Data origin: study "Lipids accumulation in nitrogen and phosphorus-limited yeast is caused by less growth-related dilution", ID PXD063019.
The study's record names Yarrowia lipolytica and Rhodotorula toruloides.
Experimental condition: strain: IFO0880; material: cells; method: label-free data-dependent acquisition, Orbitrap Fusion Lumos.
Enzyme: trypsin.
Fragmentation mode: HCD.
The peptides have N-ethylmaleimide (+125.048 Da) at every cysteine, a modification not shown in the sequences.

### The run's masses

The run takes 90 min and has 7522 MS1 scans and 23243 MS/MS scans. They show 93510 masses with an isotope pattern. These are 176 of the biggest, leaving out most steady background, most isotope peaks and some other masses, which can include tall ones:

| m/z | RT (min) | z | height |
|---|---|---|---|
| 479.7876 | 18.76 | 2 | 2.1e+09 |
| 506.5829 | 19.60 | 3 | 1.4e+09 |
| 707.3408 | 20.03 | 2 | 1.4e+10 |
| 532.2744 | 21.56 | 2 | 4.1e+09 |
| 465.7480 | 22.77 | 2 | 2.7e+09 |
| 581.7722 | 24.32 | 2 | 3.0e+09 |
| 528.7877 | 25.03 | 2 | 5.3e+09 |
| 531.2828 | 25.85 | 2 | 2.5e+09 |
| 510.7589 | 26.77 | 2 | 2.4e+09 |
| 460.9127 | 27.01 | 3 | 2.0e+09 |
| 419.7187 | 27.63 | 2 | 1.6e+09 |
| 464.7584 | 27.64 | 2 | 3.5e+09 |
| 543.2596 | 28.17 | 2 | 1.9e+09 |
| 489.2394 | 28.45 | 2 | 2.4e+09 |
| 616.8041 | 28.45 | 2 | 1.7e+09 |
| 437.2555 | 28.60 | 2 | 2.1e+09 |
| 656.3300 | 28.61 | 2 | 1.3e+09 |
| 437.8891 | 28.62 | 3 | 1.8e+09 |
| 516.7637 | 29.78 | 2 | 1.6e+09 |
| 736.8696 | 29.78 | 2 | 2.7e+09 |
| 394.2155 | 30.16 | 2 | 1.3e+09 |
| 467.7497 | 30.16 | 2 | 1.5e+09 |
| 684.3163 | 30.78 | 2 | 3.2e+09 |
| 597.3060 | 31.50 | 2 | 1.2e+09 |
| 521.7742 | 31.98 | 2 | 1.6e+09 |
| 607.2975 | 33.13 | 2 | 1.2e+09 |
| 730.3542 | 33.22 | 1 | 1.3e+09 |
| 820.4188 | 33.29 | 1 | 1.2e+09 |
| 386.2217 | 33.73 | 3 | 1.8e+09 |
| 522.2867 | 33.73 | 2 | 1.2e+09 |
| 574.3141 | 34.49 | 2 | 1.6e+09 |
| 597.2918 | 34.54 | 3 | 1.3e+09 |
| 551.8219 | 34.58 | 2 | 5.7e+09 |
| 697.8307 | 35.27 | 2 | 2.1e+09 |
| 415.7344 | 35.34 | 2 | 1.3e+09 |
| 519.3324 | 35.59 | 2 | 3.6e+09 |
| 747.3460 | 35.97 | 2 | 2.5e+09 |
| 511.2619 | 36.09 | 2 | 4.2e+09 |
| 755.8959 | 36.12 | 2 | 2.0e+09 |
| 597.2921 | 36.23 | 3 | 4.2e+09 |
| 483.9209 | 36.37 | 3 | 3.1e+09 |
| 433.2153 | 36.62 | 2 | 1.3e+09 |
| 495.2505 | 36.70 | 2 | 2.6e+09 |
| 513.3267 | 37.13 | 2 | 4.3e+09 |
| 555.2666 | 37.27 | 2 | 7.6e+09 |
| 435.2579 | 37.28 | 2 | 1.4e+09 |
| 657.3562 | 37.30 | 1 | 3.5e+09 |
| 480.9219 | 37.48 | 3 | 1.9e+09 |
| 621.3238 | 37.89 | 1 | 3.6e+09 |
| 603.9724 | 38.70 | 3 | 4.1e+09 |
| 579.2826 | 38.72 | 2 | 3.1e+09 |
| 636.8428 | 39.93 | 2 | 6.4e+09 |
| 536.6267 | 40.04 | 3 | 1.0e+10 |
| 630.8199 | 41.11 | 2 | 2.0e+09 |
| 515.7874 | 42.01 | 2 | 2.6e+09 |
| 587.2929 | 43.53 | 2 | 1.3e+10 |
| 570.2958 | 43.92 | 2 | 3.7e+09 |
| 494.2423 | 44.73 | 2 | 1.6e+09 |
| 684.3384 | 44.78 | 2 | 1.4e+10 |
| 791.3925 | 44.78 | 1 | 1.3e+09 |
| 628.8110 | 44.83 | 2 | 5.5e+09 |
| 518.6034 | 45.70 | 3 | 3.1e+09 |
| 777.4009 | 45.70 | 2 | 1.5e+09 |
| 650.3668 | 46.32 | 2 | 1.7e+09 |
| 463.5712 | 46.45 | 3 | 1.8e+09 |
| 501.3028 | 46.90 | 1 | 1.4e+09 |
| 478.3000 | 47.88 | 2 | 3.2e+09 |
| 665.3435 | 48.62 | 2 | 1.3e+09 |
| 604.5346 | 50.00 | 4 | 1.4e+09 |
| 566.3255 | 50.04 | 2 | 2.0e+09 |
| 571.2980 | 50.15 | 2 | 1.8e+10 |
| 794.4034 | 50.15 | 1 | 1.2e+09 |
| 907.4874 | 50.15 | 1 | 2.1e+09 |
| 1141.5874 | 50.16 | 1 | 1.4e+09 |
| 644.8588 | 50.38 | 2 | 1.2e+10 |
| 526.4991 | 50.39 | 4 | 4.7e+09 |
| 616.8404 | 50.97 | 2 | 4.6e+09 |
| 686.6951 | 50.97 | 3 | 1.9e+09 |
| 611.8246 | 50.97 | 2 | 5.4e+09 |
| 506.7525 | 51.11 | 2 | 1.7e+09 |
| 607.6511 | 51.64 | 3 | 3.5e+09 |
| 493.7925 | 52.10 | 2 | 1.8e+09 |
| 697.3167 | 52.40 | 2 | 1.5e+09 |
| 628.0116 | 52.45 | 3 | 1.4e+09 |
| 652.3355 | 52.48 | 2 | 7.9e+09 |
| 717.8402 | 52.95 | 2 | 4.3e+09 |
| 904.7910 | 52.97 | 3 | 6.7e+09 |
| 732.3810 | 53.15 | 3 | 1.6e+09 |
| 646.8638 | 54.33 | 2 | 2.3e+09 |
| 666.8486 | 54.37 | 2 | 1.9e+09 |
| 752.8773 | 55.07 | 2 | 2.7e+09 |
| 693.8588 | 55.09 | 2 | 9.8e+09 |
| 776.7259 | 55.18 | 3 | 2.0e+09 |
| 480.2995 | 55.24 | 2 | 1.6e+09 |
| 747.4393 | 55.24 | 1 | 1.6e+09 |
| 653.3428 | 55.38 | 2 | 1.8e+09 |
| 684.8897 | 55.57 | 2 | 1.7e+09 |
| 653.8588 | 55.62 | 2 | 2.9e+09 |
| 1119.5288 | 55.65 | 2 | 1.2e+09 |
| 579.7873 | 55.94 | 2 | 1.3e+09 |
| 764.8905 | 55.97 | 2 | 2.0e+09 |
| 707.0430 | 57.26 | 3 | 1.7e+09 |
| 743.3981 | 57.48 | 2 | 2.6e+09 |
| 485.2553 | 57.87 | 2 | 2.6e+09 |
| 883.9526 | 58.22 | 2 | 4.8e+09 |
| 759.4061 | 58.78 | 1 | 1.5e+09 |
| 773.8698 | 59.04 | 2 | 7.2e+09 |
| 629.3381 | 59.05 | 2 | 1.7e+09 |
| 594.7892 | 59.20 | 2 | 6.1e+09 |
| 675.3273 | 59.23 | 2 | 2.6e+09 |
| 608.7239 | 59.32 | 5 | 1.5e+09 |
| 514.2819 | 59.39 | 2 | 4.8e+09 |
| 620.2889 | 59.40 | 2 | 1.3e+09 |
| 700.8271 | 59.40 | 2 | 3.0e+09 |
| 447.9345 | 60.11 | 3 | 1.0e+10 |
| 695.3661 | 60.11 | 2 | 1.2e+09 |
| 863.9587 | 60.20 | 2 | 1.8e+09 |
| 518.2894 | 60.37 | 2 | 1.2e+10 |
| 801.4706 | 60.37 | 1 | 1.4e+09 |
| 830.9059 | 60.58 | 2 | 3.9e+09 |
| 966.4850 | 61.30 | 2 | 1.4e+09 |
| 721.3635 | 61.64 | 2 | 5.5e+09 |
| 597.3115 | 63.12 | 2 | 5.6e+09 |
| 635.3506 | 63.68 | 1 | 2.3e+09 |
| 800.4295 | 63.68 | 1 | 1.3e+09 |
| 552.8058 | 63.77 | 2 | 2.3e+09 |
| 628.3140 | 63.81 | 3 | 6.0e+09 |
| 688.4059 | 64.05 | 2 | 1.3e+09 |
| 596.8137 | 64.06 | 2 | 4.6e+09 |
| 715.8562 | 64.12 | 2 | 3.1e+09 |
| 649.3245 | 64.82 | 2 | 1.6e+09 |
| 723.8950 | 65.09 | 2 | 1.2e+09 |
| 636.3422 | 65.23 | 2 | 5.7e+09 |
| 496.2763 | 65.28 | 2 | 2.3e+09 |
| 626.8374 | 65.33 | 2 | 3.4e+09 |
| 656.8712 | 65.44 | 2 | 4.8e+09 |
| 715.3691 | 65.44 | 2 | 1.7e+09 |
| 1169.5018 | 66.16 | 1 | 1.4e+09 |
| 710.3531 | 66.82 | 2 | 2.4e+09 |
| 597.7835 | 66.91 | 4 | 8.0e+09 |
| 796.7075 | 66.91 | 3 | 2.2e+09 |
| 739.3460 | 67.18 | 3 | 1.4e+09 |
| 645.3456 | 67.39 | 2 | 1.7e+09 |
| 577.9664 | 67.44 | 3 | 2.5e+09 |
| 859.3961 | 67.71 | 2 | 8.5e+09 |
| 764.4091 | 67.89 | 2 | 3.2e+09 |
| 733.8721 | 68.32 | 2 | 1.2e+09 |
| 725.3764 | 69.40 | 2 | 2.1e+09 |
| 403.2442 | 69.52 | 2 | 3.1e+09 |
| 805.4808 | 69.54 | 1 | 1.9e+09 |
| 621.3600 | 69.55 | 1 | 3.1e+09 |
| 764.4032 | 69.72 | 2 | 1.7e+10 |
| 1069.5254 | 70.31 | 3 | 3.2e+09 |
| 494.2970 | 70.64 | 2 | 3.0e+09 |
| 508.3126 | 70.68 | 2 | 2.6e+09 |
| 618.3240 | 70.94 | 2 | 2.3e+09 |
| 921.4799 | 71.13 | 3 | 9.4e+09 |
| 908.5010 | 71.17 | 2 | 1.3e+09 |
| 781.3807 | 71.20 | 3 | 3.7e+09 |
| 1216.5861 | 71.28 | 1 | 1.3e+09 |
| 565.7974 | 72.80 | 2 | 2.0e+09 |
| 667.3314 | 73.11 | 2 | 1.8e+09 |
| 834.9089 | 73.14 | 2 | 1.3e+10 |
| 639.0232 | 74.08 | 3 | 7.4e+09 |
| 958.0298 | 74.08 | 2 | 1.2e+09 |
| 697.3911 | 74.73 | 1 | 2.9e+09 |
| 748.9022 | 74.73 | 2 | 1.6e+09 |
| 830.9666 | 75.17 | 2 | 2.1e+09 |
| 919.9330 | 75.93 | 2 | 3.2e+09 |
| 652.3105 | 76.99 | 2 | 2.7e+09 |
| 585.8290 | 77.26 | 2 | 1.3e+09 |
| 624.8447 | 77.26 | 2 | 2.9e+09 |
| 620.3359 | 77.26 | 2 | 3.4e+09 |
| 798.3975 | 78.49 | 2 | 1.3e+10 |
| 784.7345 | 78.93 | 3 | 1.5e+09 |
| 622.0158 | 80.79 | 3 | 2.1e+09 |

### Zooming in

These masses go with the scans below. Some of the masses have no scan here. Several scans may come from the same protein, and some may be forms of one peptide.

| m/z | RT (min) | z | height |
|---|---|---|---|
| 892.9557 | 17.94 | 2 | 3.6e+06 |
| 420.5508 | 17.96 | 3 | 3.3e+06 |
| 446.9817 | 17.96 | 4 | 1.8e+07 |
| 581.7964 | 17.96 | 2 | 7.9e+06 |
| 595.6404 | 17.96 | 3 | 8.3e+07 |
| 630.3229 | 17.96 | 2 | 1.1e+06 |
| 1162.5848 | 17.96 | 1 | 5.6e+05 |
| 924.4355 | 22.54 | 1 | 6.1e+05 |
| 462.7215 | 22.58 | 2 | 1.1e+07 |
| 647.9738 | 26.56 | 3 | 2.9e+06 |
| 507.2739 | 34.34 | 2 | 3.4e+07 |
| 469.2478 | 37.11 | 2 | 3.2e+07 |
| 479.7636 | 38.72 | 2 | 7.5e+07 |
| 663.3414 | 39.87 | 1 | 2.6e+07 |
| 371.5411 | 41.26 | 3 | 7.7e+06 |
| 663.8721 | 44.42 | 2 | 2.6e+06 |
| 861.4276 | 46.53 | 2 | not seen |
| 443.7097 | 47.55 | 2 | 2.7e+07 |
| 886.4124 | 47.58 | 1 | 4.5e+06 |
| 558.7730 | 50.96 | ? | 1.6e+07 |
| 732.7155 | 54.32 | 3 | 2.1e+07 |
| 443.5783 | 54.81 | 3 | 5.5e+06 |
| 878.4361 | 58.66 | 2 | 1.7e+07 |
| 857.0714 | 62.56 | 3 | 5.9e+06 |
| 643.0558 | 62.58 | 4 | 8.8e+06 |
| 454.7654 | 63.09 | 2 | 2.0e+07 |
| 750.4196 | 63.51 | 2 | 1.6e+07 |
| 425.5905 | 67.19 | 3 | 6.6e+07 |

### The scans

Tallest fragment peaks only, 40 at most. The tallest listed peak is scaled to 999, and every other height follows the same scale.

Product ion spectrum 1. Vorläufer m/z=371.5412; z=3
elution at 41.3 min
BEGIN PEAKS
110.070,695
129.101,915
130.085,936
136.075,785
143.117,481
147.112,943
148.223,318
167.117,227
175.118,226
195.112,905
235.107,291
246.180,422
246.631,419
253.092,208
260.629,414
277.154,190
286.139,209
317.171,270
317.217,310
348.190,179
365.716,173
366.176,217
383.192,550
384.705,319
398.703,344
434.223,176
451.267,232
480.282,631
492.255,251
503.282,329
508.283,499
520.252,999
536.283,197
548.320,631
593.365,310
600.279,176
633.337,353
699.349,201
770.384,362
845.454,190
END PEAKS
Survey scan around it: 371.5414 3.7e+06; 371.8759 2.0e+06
Assignment: PGIDHLYAVK (near certain)
Fragment annotation: y1 = 147.112, y2 = 246.180, y3 = 317.217, y4 = 480.282, y5 = 593.365, y6++ = 365.716, y7 = 845.454, y9++ = 508.283, b4 = 383.192, b5 = 520.252, b5++ = 260.629, b6 = 633.337, b6++ = 317.171, b7++ = 398.703, b8++ = 434.223, y1-H2O = 129.101, y1-NH3 = 130.085, a5 = 492.255, YA internal = 235.107, DH internal = 253.092, LY internal = 277.154, GID internal = 286.139, LYA internal = 348.190, IDH internal = 366.176, imm. H = 110.070, imm. Y = 136.075

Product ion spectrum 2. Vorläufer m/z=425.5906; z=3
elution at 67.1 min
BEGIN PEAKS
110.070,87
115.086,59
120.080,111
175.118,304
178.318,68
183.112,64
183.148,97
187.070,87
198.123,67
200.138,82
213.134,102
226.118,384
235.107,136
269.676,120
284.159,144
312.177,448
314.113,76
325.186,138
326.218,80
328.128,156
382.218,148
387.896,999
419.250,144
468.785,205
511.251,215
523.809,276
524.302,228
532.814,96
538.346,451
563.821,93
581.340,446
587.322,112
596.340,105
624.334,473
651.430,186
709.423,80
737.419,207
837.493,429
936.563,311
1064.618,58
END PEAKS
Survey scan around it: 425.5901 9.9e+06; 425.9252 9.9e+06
Assignment: LPQVGELLLHR (near certain)
Fragment annotation: y1 = 175.118, y2 = 312.177, y3++ = 213.134, y4 = 538.346, y4++ = 269.676, y5 = 651.430, y5++ = 326.218, y7 = 837.493, y7++ = 419.250, y8 = 936.563, y8++ = 468.785, y9 = 1064.618, y9++ = 532.814, y10++ = 581.340, y10+++ = 387.896, b6 = 624.334, b7 = 737.419, y9-H2O++ = 523.809, y9-NH3++ = 524.302, a2 = 183.148, a6 = 596.340, a7 = 709.423, GE internal = 187.070, PQ-CO internal = 198.123, PQ internal = 226.118, PQV internal = 325.186, PQVGE internal = 511.251, imm. H = 110.070

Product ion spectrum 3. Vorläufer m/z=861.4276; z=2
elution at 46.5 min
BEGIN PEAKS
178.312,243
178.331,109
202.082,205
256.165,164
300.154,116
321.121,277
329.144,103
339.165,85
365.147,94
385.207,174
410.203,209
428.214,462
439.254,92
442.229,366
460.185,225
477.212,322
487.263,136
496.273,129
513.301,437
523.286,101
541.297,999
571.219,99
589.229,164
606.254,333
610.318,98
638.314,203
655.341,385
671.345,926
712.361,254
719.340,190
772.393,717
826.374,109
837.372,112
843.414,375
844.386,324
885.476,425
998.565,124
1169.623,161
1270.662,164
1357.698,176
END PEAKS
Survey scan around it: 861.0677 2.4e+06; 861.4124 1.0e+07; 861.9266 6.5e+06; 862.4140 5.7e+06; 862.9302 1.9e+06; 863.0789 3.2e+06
Assignment: SNYSTGNLLTPSPSQR (near certain)
Fragment annotation: y4 = 487.263, y6 = 671.345, y7 = 772.393, y8 = 885.476, y9 = 998.565, y11 = 1169.623, y12 = 1270.662, y13 = 1357.698, b2 = 202.082, b3 = 365.147, b8 = 837.372

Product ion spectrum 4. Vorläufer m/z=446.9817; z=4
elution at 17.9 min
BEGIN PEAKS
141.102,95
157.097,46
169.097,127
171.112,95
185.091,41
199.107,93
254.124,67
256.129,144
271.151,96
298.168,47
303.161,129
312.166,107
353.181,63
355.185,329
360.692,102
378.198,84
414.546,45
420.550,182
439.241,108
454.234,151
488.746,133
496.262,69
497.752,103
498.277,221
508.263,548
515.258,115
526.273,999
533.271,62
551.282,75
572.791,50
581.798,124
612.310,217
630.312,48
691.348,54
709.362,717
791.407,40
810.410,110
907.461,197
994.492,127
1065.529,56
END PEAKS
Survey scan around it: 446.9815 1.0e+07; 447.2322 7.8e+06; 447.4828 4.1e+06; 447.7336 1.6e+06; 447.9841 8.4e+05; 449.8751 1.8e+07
Assignment: NRPASPPASPTPPHGSSK (near certain)
Fragment annotation: y4 = 378.198, y5 = 515.258, y6 = 612.310, y7 = 709.362, y7++ = 355.185, y8 = 810.410, y9 = 907.461, y9++ = 454.234, y9+++ = 303.161, y10 = 994.492, y10++ = 497.752, y11 = 1065.529, y11++ = 533.271, y12++ = 581.798, y13+++ = 420.550, b2 = 271.151, b4 = 439.241, b5 = 526.273, b6++ = 312.166, b7++ = 360.692, y7-H2O = 691.348, y10-H2O++ = 488.746, y12-H2O++ = 572.791, b2-NH3 = 254.124, b5-H2O = 508.263, a5 = 498.277, PA-CO internal = 141.102, SP-CO internal = 157.097, PA internal = 169.097, PT-CO internal = 171.112, SP internal = 185.091, PT internal = 199.107, PAS internal = 256.129, PASP internal = 353.181, PPASPT internal = 551.282

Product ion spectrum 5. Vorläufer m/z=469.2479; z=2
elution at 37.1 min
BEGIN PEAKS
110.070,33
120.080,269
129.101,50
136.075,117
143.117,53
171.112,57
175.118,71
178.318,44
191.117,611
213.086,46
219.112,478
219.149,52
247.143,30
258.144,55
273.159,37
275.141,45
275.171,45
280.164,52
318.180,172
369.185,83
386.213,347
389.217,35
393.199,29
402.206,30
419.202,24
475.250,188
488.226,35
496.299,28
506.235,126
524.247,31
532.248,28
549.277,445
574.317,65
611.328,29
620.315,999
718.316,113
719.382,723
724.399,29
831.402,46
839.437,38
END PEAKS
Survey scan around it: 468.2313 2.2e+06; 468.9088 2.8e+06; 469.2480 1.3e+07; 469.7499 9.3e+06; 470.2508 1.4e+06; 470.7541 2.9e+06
Assignment: AFVAYPNR (near certain)
Fragment annotation: y1 = 175.118, y3 = 386.213, y4 = 549.277, y4++ = 275.141, y5 = 620.315, y6 = 719.382, b2 = 219.112, b3 = 318.180, b4 = 389.217, y3-NH3 = 369.185, y4-NH3 = 532.248, a2 = 191.117, VA-CO internal = 143.117, VA internal = 171.112, FV-CO internal = 219.149, FV internal = 247.143, imm. F = 120.080, imm. Y = 136.075

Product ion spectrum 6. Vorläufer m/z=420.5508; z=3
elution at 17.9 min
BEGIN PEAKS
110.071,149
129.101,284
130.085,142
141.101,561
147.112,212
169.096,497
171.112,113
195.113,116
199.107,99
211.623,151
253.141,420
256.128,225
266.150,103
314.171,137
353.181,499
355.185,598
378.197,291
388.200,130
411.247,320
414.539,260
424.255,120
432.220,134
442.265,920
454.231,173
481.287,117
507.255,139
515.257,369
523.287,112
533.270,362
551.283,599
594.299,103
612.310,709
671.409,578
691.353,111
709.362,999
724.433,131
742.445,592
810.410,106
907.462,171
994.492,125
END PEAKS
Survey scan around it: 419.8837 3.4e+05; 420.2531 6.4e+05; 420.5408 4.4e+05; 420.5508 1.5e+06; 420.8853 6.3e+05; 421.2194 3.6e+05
Against scan 4, the neutral mass is about 525.27 Da lighter. The two peak together, so the shorter may have broken off the longer in the ion source. The peaks in common include scan 4's y6, y7, y7++, y8, y9, y9++, y10 and y11++.
Assignment: PPASPTPPHGSSK (near certain)
Fragment annotation: y1 = 147.112, y4 = 378.197, y5 = 515.257, y6 = 612.310, y7 = 709.362, y7++ = 355.185, y8 = 810.410, y9 = 907.462, y9++ = 454.231, y10 = 994.492, y11++ = 533.270, y12+++ = 388.200, b2 = 195.113, b3 = 266.150, b4 = 353.181, b6 = 551.283, y1-H2O = 129.101, y1-NH3 = 130.085, y6-H2O = 594.299, y7-H2O = 691.353, b5-H2O = 432.220, a6 = 523.287, PA-CO internal = 141.101, PA internal = 169.096, PT-CO internal = 171.112, PT internal = 199.107, PAS internal = 256.128, imm. H = 110.071

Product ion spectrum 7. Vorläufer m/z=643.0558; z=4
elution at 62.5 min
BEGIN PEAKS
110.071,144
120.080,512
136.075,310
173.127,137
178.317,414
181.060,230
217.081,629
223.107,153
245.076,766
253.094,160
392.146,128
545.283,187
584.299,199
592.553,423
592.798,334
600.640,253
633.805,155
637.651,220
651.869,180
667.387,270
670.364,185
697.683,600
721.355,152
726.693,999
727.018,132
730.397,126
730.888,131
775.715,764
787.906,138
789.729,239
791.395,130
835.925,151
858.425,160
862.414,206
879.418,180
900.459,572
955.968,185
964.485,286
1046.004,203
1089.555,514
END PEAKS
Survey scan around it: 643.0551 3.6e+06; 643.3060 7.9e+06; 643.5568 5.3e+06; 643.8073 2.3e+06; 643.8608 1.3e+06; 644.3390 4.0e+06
Assignment: DEFSYQEM[+15.9949]IAHLPLASHPNPEK (near certain)
Fragment annotation: y5 = 584.299, y6 = 721.355, y8 = 879.418, y10 = 1089.555, y10++ = 545.283, y12++ = 670.364, y15++ = 835.925, y16++ = 900.459, y16+++ = 600.640, y17++ = 964.485, y18++ = 1046.004, y18+++ = 697.683, y19+++ = 726.693, y20+++ = 775.715, b2 = 245.076, b3 = 392.146, y8-NH3 = 862.414, y17-NH3++ = 955.968, a2 = 217.081, imm. H = 110.071, imm. F = 120.080, imm. Y = 136.075

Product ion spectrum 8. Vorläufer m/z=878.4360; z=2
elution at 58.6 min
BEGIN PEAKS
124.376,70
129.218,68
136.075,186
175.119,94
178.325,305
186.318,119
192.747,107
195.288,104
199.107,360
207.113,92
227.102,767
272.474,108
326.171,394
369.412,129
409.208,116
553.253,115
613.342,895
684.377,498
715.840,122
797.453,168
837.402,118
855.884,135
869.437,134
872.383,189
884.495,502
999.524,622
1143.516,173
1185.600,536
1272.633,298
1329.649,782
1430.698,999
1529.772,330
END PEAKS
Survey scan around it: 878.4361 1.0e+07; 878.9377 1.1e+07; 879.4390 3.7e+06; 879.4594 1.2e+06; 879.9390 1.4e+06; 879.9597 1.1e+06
Assignment: PEVTGSWDSIAPQAAAR (likely); else PEVTGSWDSLAPQAAAR (long shot)
Leucine and isoleucine cannot be told apart here.
Fragment annotation (top candidate): y1 = 175.119, y6 = 613.342, y7 = 684.377, y8 = 797.453, y9 = 884.495, y10 = 999.524, y11 = 1185.600, y12 = 1272.633, y13 = 1329.649, y14 = 1430.698, y15 = 1529.772, b2 = 227.102, b3 = 326.171, b8 = 872.383, b4-H2O = 409.208, a2 = 199.107, parent-H2O++ = 869.437

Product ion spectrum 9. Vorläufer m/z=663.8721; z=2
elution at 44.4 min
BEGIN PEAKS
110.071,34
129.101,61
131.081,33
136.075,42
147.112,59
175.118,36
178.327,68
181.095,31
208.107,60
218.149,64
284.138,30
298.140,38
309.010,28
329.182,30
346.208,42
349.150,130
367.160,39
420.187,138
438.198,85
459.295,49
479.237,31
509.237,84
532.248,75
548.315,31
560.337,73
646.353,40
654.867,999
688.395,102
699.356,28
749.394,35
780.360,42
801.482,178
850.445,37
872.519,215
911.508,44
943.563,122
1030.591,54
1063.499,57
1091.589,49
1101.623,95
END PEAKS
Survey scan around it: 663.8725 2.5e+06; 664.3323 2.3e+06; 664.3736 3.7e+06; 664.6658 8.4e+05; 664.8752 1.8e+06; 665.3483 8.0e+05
Assignment: QPASAALQTLQAK (near certain)
Fragment annotation: y1 = 147.112, y2 = 218.149, y3 = 346.208, y4 = 459.295, y5 = 560.337, y6 = 688.395, y7 = 801.482, y8 = 872.519, y9 = 943.563, y10 = 1030.591, y11 = 1101.623, y1-H2O = 129.101, y3-NH3 = 329.182, b2-H2O = 208.107, b4-NH3 = 367.160, b5-NH3 = 438.198, b6-NH3 = 509.237, b8-H2O = 749.394, b9-H2O = 850.445, b11-H2O = 1091.589, parent-H2O++ = 654.867

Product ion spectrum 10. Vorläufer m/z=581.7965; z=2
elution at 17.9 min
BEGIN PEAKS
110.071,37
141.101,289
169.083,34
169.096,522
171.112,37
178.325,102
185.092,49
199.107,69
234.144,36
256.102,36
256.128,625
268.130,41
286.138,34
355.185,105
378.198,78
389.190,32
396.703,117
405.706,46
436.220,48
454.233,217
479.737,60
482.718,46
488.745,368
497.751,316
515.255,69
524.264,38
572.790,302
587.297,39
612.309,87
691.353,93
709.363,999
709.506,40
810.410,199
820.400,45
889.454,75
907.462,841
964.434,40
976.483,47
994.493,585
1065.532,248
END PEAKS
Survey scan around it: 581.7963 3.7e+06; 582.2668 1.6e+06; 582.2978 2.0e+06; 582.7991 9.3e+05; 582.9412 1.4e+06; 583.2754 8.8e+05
Compared with scan 6, this peptide measures about 97.05 Da lighter. The two peak together, so the shorter may have broken off the longer in the ion source. Recurring here: scan 6's y4, y5, y6, y7, y7++, y8, y9 and y10. Shifted by that mass, divided by the ion's charge: scan 6's b3 to 169.096 (b2 here), b4 to 256.128 (b3 here), b6 to 454.233 (b5 here), y9++ to 405.706 (y8++ here).
Assignment: PASPTPPHGSSK (near certain)
Fragment annotation: y2 = 234.144, y4 = 378.198, y5 = 515.255, y6 = 612.309, y7 = 709.363, y7++ = 355.185, y8 = 810.410, y8++ = 405.706, y9 = 907.462, y10 = 994.493, y10++ = 497.751, y11 = 1065.532, b2 = 169.096, b3 = 256.128, b5 = 454.233, y7-H2O = 691.353, y8-H2O++ = 396.703, y9-H2O = 889.454, y10-H2O = 976.483, y10-H2O++ = 488.745, y11-H2O++ = 524.264, b5-H2O = 436.220, a2 = 141.101, parent-H2O++ = 572.790, PT-CO internal = 171.112, SP internal = 185.092, PT internal = 199.107, SPT-H2O internal = 268.130, SPT internal = 286.138, PPHG internal = 389.190, PTPPHG internal = 587.297, imm. H = 110.071

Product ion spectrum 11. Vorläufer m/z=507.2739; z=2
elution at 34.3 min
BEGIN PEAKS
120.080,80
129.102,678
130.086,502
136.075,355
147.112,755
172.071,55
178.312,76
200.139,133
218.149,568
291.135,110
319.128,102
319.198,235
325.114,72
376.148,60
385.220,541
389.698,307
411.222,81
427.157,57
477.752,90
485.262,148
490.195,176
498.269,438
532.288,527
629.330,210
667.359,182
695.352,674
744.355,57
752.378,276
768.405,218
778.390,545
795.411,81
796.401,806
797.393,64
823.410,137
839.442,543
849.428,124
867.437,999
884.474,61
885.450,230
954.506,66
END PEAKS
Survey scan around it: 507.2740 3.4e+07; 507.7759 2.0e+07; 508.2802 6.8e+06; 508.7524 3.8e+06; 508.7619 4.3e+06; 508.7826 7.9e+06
Assignment: RIDFYTAK (near certain)
Fragment annotation: y1 = 147.112, y2 = 218.149, y3 = 319.198, y5 = 629.330, y6 = 744.355, b3 = 385.220, b4 = 532.288, b5 = 695.352, b6 = 796.401, b7 = 867.437, y1-H2O = 129.102, y1-NH3 = 130.086, y2-H2O = 200.139, b6-H2O = 778.390, b6-H2O++ = 389.698, b7-H2O = 849.428, a5 = 667.359, a6 = 768.405, a7 = 839.442, parent-H2O++ = 498.269, imm. F = 120.080, imm. Y = 136.075

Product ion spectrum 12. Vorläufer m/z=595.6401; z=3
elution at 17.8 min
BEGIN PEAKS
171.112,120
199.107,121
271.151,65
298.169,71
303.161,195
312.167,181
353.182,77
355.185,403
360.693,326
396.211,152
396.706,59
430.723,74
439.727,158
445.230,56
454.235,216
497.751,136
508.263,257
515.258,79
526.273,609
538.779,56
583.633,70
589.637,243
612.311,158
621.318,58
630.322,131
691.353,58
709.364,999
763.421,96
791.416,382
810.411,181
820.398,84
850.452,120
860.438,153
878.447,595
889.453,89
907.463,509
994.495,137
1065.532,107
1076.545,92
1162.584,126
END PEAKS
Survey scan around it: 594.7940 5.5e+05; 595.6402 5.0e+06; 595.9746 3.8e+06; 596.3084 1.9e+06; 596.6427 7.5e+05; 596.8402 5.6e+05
Same neutral mass as scan 4, in a different charge state and at about the same time. Shared peaks include scan 4's y7, y7++, y8, y9, y9++, y10, y10++ and y11.
Assignment: NRPASPPASPTPPHGSSK (near certain)
Fragment annotation: y5 = 515.258, y6 = 612.311, y7 = 709.364, y7++ = 355.185, y8 = 810.411, y9 = 907.463, y9++ = 454.235, y10 = 994.495, y10++ = 497.751, y11 = 1065.532, y12 = 1162.584, y13++ = 630.322, b2 = 271.151, b5 = 526.273, b6++ = 312.167, b7++ = 360.693, b8 = 791.416, b8++ = 396.211, b9 = 878.447, b9++ = 439.727, b11 = 1076.545, b11++ = 538.779, y7-H2O = 691.353, y8-H2O++ = 396.706, y9-H2O = 889.453, y9-H2O++ = 445.230, y13-H2O++ = 621.318, b5-H2O = 508.263, b9-H2O = 860.438, b9-H2O++ = 430.723, a8 = 763.421, a9 = 850.452, parent-H2O+++ = 589.637, PT-CO internal = 171.112, PT internal = 199.107, PASP internal = 353.182

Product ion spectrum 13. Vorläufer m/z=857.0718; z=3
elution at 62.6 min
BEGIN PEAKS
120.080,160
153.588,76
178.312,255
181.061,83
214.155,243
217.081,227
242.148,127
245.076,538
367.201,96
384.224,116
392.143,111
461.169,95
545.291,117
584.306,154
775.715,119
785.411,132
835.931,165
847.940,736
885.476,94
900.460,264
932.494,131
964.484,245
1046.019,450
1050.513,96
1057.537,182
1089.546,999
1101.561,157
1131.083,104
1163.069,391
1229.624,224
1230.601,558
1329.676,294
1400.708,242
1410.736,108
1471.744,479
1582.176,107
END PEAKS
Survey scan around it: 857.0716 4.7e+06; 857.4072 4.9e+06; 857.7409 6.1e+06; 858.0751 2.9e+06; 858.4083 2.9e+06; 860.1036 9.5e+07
The same neutral mass as scan 7, in a different charge state and at about the same time. Recurring here: scan 7's b3, y5, y10++, y15++, y16++, y17++, y18++ and y20+++.
Assignment: DEFSYQEM[+15.9949]IAHLPLASHPNPEK (very likely)
Fragment annotation: y5 = 584.306, y10++ = 545.291, y13 = 1410.736, y15++ = 835.931, y16++ = 900.460, y17++ = 964.484, y18++ = 1046.019, y19++ = 1089.546, y20++ = 1163.069, y20+++ = 775.715, b2 = 245.076, b3 = 392.143, y17-CH4SO++ = 932.494, y19-CH4SO++ = 1057.537, b4-H2O = 461.169, a2 = 217.081, imm. F = 120.080

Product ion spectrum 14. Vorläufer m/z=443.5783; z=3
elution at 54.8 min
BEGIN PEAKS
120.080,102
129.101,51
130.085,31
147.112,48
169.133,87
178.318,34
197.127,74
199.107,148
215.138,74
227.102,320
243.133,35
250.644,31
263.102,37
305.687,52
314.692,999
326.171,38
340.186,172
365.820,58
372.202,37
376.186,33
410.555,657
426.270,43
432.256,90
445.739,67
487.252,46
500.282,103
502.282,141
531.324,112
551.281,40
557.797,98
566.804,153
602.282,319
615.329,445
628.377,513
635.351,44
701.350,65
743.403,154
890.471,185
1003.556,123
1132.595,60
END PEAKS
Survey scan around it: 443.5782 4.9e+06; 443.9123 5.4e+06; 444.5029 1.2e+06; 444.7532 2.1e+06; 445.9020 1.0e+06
Assignment: VPELFDPVREK (near certain)
Fragment annotation: y1 = 147.112, y3 = 432.256, y4 = 531.324, y5 = 628.377, y5++ = 314.692, y6 = 743.403, y6++ = 372.202, y7 = 890.471, y7++ = 445.739, y8 = 1003.556, y8++ = 502.282, y9 = 1132.595, y9++ = 566.804, y10++ = 615.329, y10+++ = 410.555, b2 = 197.127, b3 = 326.171, b6 = 701.350, y1-H2O = 129.101, y1-NH3 = 130.085, y5-H2O++ = 305.687, y9-H2O++ = 557.797, a2 = 169.133, PE-CO internal = 199.107, EL-CO internal = 215.138, PE internal = 227.102, EL internal = 243.133, FD internal = 263.102, PEL internal = 340.186, LFD internal = 376.186, PELF internal = 487.252, PELFD internal = 602.282, imm. F = 120.080

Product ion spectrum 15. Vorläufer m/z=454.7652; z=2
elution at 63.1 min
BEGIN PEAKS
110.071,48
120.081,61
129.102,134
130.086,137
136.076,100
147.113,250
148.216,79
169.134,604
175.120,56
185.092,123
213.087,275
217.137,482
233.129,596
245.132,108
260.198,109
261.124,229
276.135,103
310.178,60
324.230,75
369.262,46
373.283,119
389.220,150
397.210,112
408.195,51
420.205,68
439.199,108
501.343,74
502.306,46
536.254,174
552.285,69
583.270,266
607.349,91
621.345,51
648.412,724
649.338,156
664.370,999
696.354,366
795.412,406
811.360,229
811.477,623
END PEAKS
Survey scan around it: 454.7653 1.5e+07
Assignment: PYFQLLK (near certain)
Fragment annotation: y1 = 147.113, y2 = 260.198, y3 = 373.283, y4 = 501.343, y5 = 648.412, y6 = 811.477, b2 = 261.124, b3 = 408.195, b4 = 536.254, b5 = 649.338, y1-H2O = 129.102, y1-NH3 = 130.086, a2 = 233.129, a5 = 621.345, FQL internal = 389.220, YFQ internal = 439.199, FQLL internal = 502.306, YFQL internal = 552.285, imm. F = 120.081, imm. Y = 136.076

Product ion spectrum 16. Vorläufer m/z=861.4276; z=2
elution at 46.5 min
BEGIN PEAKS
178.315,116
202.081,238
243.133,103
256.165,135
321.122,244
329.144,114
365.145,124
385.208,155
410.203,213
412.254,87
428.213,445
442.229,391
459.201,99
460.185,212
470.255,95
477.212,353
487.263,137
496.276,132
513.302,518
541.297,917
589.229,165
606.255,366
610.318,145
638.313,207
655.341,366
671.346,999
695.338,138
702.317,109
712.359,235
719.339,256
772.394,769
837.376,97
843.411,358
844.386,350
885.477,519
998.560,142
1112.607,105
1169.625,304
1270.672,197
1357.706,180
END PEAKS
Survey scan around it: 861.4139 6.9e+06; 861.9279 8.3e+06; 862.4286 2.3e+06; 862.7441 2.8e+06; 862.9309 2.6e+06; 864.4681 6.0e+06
The same precursor as scan 3 and at about the same time. Shared peaks include that scan's y4, y6, y7, y8, y9, y11, y12 and y13.
Assignment: SNYSTGNLLTPSPSQR (near certain)
Fragment annotation: y4 = 487.263, y6 = 671.346, y7 = 772.394, y8 = 885.477, y9 = 998.560, y10 = 1112.607, y11 = 1169.625, y12 = 1270.672, y13 = 1357.706, b2 = 202.081, b3 = 365.145, b8 = 837.376

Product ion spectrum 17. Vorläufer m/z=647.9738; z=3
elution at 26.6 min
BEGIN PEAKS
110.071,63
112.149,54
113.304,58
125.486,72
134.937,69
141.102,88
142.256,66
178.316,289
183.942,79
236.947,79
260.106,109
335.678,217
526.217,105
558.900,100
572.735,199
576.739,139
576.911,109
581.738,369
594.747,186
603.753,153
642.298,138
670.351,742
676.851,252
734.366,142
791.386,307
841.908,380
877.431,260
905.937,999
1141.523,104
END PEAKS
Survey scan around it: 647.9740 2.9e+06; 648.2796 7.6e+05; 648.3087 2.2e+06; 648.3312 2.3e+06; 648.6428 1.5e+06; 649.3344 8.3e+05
Assignment: MGATNDSRPDNLPPSQGGK (very likely)
Fragment annotation: y7 = 670.351, y7++ = 335.678, y13++ = 676.851, y14++ = 734.366, y15++ = 791.386, y16++ = 841.908, y17++ = 877.431, y18++ = 905.937, b3 = 260.106, parent-NH3+++ = 642.298

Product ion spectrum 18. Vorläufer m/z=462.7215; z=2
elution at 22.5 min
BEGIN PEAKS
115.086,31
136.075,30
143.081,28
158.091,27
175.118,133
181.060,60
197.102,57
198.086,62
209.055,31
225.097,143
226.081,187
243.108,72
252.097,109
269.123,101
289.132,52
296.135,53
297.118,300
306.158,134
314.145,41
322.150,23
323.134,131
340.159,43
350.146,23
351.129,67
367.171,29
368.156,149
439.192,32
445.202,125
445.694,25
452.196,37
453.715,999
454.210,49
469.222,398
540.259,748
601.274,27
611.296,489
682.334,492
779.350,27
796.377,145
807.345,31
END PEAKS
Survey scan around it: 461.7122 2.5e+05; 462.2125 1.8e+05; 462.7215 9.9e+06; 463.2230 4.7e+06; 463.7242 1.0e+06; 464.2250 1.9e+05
Assignment: QNAAAYMR (near certain)
Fragment annotation: y1 = 175.118, y2 = 306.158, y3 = 469.222, y4 = 540.259, y5 = 611.296, y6 = 682.334, y7 = 796.377, b2 = 243.108, b3 = 314.145, y1-NH3 = 158.091, y2-NH3 = 289.132, y3-NH3 = 452.196, y7-NH3 = 779.350, b2-H2O = 225.097, b2-NH3 = 226.081, b3-H2O = 296.135, b3-NH3 = 297.118, b4-H2O = 367.171, b4-NH3 = 368.156, b5-NH3 = 439.192, b6-H2O = 601.274, parent-H2O++ = 453.715, parent-NH3++ = 454.210, AA-CO internal = 115.086, AA internal = 143.081, imm. Y = 136.075

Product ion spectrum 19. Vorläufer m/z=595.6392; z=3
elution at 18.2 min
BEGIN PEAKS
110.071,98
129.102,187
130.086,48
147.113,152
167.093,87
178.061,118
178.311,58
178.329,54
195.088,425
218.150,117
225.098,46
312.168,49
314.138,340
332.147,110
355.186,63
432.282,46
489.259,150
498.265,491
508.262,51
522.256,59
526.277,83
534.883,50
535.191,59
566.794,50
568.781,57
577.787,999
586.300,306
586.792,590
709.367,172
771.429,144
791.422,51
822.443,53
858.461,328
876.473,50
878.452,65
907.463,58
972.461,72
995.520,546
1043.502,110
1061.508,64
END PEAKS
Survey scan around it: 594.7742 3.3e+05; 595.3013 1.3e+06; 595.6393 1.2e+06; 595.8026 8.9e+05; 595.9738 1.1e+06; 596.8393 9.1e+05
Same neutral mass as scan 4, in a different charge state and at about the same time. Shared peaks include that scan's b5, b6++, y7, y7++ and y9.
Assignment: NRPASPPASPTPPHGSSK (very likely)
Fragment annotation: y1 = 147.113, y7 = 709.367, y7++ = 355.186, y9 = 907.463, b5 = 526.277, b6++ = 312.168, b8 = 791.422, b9 = 878.452, y1-H2O = 129.102, y1-NH3 = 130.086, b5-H2O = 508.262, imm. H = 110.071

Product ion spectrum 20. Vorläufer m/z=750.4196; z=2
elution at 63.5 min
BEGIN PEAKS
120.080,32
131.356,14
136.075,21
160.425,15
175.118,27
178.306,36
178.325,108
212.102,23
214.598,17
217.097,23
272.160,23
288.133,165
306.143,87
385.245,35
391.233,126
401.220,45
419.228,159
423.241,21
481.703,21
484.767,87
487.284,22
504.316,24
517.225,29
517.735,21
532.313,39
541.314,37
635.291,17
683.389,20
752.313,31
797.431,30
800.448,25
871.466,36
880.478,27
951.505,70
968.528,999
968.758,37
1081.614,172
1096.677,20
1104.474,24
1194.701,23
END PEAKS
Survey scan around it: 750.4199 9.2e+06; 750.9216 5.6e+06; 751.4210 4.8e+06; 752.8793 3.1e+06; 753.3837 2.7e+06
Assignment: FSAIIPAQINQAAR (very likely)
Fragment annotation: y1 = 175.118, y7 = 800.448, y8 = 871.466, y9 = 968.528, y9++ = 484.767, y10 = 1081.614, y10++ = 541.314, y11 = 1194.701, b3 = 306.143, b4 = 419.228, b5 = 532.313, y9-NH3 = 951.505, b2-H2O = 217.097, b3-H2O = 288.133, b4-H2O = 401.220, a4 = 391.233, a5 = 504.316, SAI internal = 272.160, SAII internal = 385.245, imm. F = 120.080

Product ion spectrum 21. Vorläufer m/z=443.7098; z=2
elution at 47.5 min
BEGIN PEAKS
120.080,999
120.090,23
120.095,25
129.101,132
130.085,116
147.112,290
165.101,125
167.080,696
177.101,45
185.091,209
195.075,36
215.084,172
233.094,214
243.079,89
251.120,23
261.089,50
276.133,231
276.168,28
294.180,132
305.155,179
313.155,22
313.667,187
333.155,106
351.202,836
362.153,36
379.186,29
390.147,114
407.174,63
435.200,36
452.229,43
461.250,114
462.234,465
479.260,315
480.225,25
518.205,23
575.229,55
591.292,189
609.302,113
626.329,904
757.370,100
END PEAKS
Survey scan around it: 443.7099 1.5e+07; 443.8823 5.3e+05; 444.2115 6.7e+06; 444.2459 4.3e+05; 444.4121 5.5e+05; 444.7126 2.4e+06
Assignment: EMFQGFK (near certain)
Fragment annotation: y1 = 147.112, y2 = 294.180, y3 = 351.202, y4 = 479.260, y5 = 626.329, y5++ = 313.667, y6 = 757.370, y6++ = 379.186, b2 = 261.089, y1-H2O = 129.101, y1-NH3 = 130.085, y2-H2O = 276.168, y4-H2O = 461.250, y4-NH3 = 462.234, y5-NH3 = 609.302, y5-NH3++ = 305.155, b2-H2O = 243.079, b3-H2O = 390.147, b4-H2O = 518.205, b5-H2O = 575.229, a2 = 233.094, parent-NH3++ = 435.200, FQ internal = 276.133, FQG internal = 333.155, MFQ internal = 407.174, FQGF internal = 480.225, imm. F = 120.080

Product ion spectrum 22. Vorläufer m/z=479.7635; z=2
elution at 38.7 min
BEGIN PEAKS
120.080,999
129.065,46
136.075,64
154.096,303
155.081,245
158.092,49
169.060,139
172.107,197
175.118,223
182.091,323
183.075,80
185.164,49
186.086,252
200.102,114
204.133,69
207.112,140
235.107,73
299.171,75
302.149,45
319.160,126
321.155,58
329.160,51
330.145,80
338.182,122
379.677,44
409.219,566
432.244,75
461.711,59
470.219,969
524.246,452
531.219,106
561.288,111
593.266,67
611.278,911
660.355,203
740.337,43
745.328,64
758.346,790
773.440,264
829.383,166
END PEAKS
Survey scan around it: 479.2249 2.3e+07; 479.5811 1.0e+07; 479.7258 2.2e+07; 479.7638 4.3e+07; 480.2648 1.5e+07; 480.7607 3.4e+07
Assignment: GQLVEIDGK (near certain)
Fragment annotation: y2 = 204.133, y3 = 319.160, y4 = 432.244, y5 = 561.288, y6 = 660.355, y7 = 773.440, b2 = 186.086, b3 = 299.171, b2-NH3 = 169.060, a2 = 158.092

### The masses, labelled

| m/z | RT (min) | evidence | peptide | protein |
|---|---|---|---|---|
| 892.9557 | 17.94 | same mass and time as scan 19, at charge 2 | NRPASPPASPTPPHGSSK | Voltage gated chloride channel domain-containing protein (A0A0K3CJH0) |
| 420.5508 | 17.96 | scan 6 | PPASPTPPHGSSK | Voltage gated chloride channel domain-containing protein (A0A0K3CJH0) |
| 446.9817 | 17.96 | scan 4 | NRPASPPASPTPPHGSSK | Voltage gated chloride channel domain-containing protein (A0A0K3CJH0) |
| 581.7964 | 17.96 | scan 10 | PASPTPPHGSSK | Voltage gated chloride channel domain-containing protein (A0A0K3CJH0) |
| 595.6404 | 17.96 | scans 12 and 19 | NRPASPPASPTPPHGSSK | Voltage gated chloride channel domain-containing protein (A0A0K3CJH0) |
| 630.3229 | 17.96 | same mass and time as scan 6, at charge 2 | PPASPTPPHGSSK | Voltage gated chloride channel domain-containing protein (A0A0K3CJH0) |
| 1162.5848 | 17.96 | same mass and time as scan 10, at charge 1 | PASPTPPHGSSK | Voltage gated chloride channel domain-containing protein (A0A0K3CJH0) |
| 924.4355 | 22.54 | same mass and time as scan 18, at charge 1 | QNAAAYMR | BY PROTMAP: gi|342321166|gb|EGU13101.1| Amidohydrolase family protein [Rhodotorula glutinis ATCC 204091] (A0A0K3CKJ7) |
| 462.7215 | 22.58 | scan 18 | QNAAAYMR | BY PROTMAP: gi|342321166|gb|EGU13101.1| Amidohydrolase family protein [Rhodotorula glutinis ATCC 204091] (A0A0K3CKJ7) |
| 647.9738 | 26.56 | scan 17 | MGATNDSRPDNLPPSQGGK | Arf-GAP domain-containing protein (A0A2T0AGI7) |
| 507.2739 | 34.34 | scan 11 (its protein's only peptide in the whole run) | RIDFYTAK | Amidohydrolase 3 domain-containing protein (A0A2T0A9L7) (rests on one peptide) |
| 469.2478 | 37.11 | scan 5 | AFVAYPNR | Saccharopine dehydrogenase [NADP(+), L-glutamate-forming] (A0A2T0A4G7) |
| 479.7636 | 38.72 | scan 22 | GQLVEIDGK | Saccharopine dehydrogenase [NADP(+), L-glutamate-forming] (A0A2T0A4G7) |
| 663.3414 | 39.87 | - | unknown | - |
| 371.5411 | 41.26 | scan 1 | PGIDHLYAVK | Saccharopine dehydrogenase [NADP(+), L-glutamate-forming] (A0A2T0A4G7) |
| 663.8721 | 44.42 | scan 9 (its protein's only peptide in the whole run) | QPASAALQTLQAK | BY PROTMAP: gi|342321213|gb|EGU13148.1| Proteophosphoglycan ppg4 [Rhodotorula glutinis ATCC 204091] (A0A0K3CSB3) (rests on one peptide) |
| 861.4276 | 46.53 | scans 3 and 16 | SNYSTGNLLTPSPSQR | F-box domain-containing protein (A0A2S9ZYX9) |
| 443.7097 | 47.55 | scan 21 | EMFQGFK | BY PROTMAP: gi|342321166|gb|EGU13101.1| Amidohydrolase family protein [Rhodotorula glutinis ATCC 204091] (A0A0K3CKJ7) |
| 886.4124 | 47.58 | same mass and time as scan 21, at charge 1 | EMFQGFK | BY PROTMAP: gi|342321166|gb|EGU13101.1| Amidohydrolase family protein [Rhodotorula glutinis ATCC 204091] (A0A0K3CKJ7) |
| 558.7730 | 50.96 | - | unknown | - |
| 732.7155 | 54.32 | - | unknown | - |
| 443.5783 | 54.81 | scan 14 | VPELFDPVREK | F-box domain-containing protein (A0A2S9ZYX9) |
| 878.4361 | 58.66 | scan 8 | PEVTGSWDSIAPQAAAR (I or L uncertain) | Arf-GAP domain-containing protein (A0A2T0AGI7) |
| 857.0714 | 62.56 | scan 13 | DEFSYQEM[+15.9949]IAHLPLASHPNPEK | Saccharopine dehydrogenase [NADP(+), L-glutamate-forming] (A0A2T0A4G7) |
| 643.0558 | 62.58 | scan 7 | DEFSYQEM[+15.9949]IAHLPLASHPNPEK | Saccharopine dehydrogenase [NADP(+), L-glutamate-forming] (A0A2T0A4G7) |
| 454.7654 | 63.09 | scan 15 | PYFQLLK | Saccharopine dehydrogenase [NADP(+), L-glutamate-forming] (A0A2T0A4G7) |
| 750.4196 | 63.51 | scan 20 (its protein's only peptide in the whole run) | FSAIIPAQINQAAR | DNA topoisomerase (A0A511KI03) (rests on one peptide) |
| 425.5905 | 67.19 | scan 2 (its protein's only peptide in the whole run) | LPQVGELLLHR | BY PROTMAP: gi|647398784|emb|CDR43018.1| RHTO0S07e06656g1_1 [Rhodosporidium toruloides] (A0A0K3CHK0) (rests on one peptide) |

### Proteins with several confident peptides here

- Scans 1, 5, 7, 13, 15 and 22: 5 peptides of Saccharopine dehydrogenase [NADP(+), L-glutamate-forming] (AAT19DRAFT_16833, A0A2T0A4G7). These scans cover residues 69-90, 182-188, 425-434, 491-499 and 515-522 of its 750 residues.
- Scans 3, 14 and 16: 2 peptides of F-box domain-containing protein (AAT19DRAFT_10508, A0A2S9ZYX9). These scans cover residues 100-110 and 537-552 of its 3017 residues.
- Scans 4, 6, 10, 12 and 19: 3 peptides of Voltage gated chloride channel domain-containing protein (FGENESH: predicted gene_8.508, A0A0K3CJH0). These scans cover residues 89-106 of its 260 residues.
- Scans 8 and 17: 2 peptides of Arf-GAP domain-containing protein (AAT19DRAFT_12523, A0A2T0AGI7). These scans cover residues 183-201 and 415-431 of its 457 residues.
- Scans 18 and 21: 2 peptides of BY PROTMAP: gi|342321166|gb|EGU13101.1| Amidohydrolase family protein [Rhodotorula glutinis ATCC 204091] (FGENESH: predicted gene_12.210, A0A0K3CKJ7). These scans cover residues 147-153 and 261-268 of its 938 residues.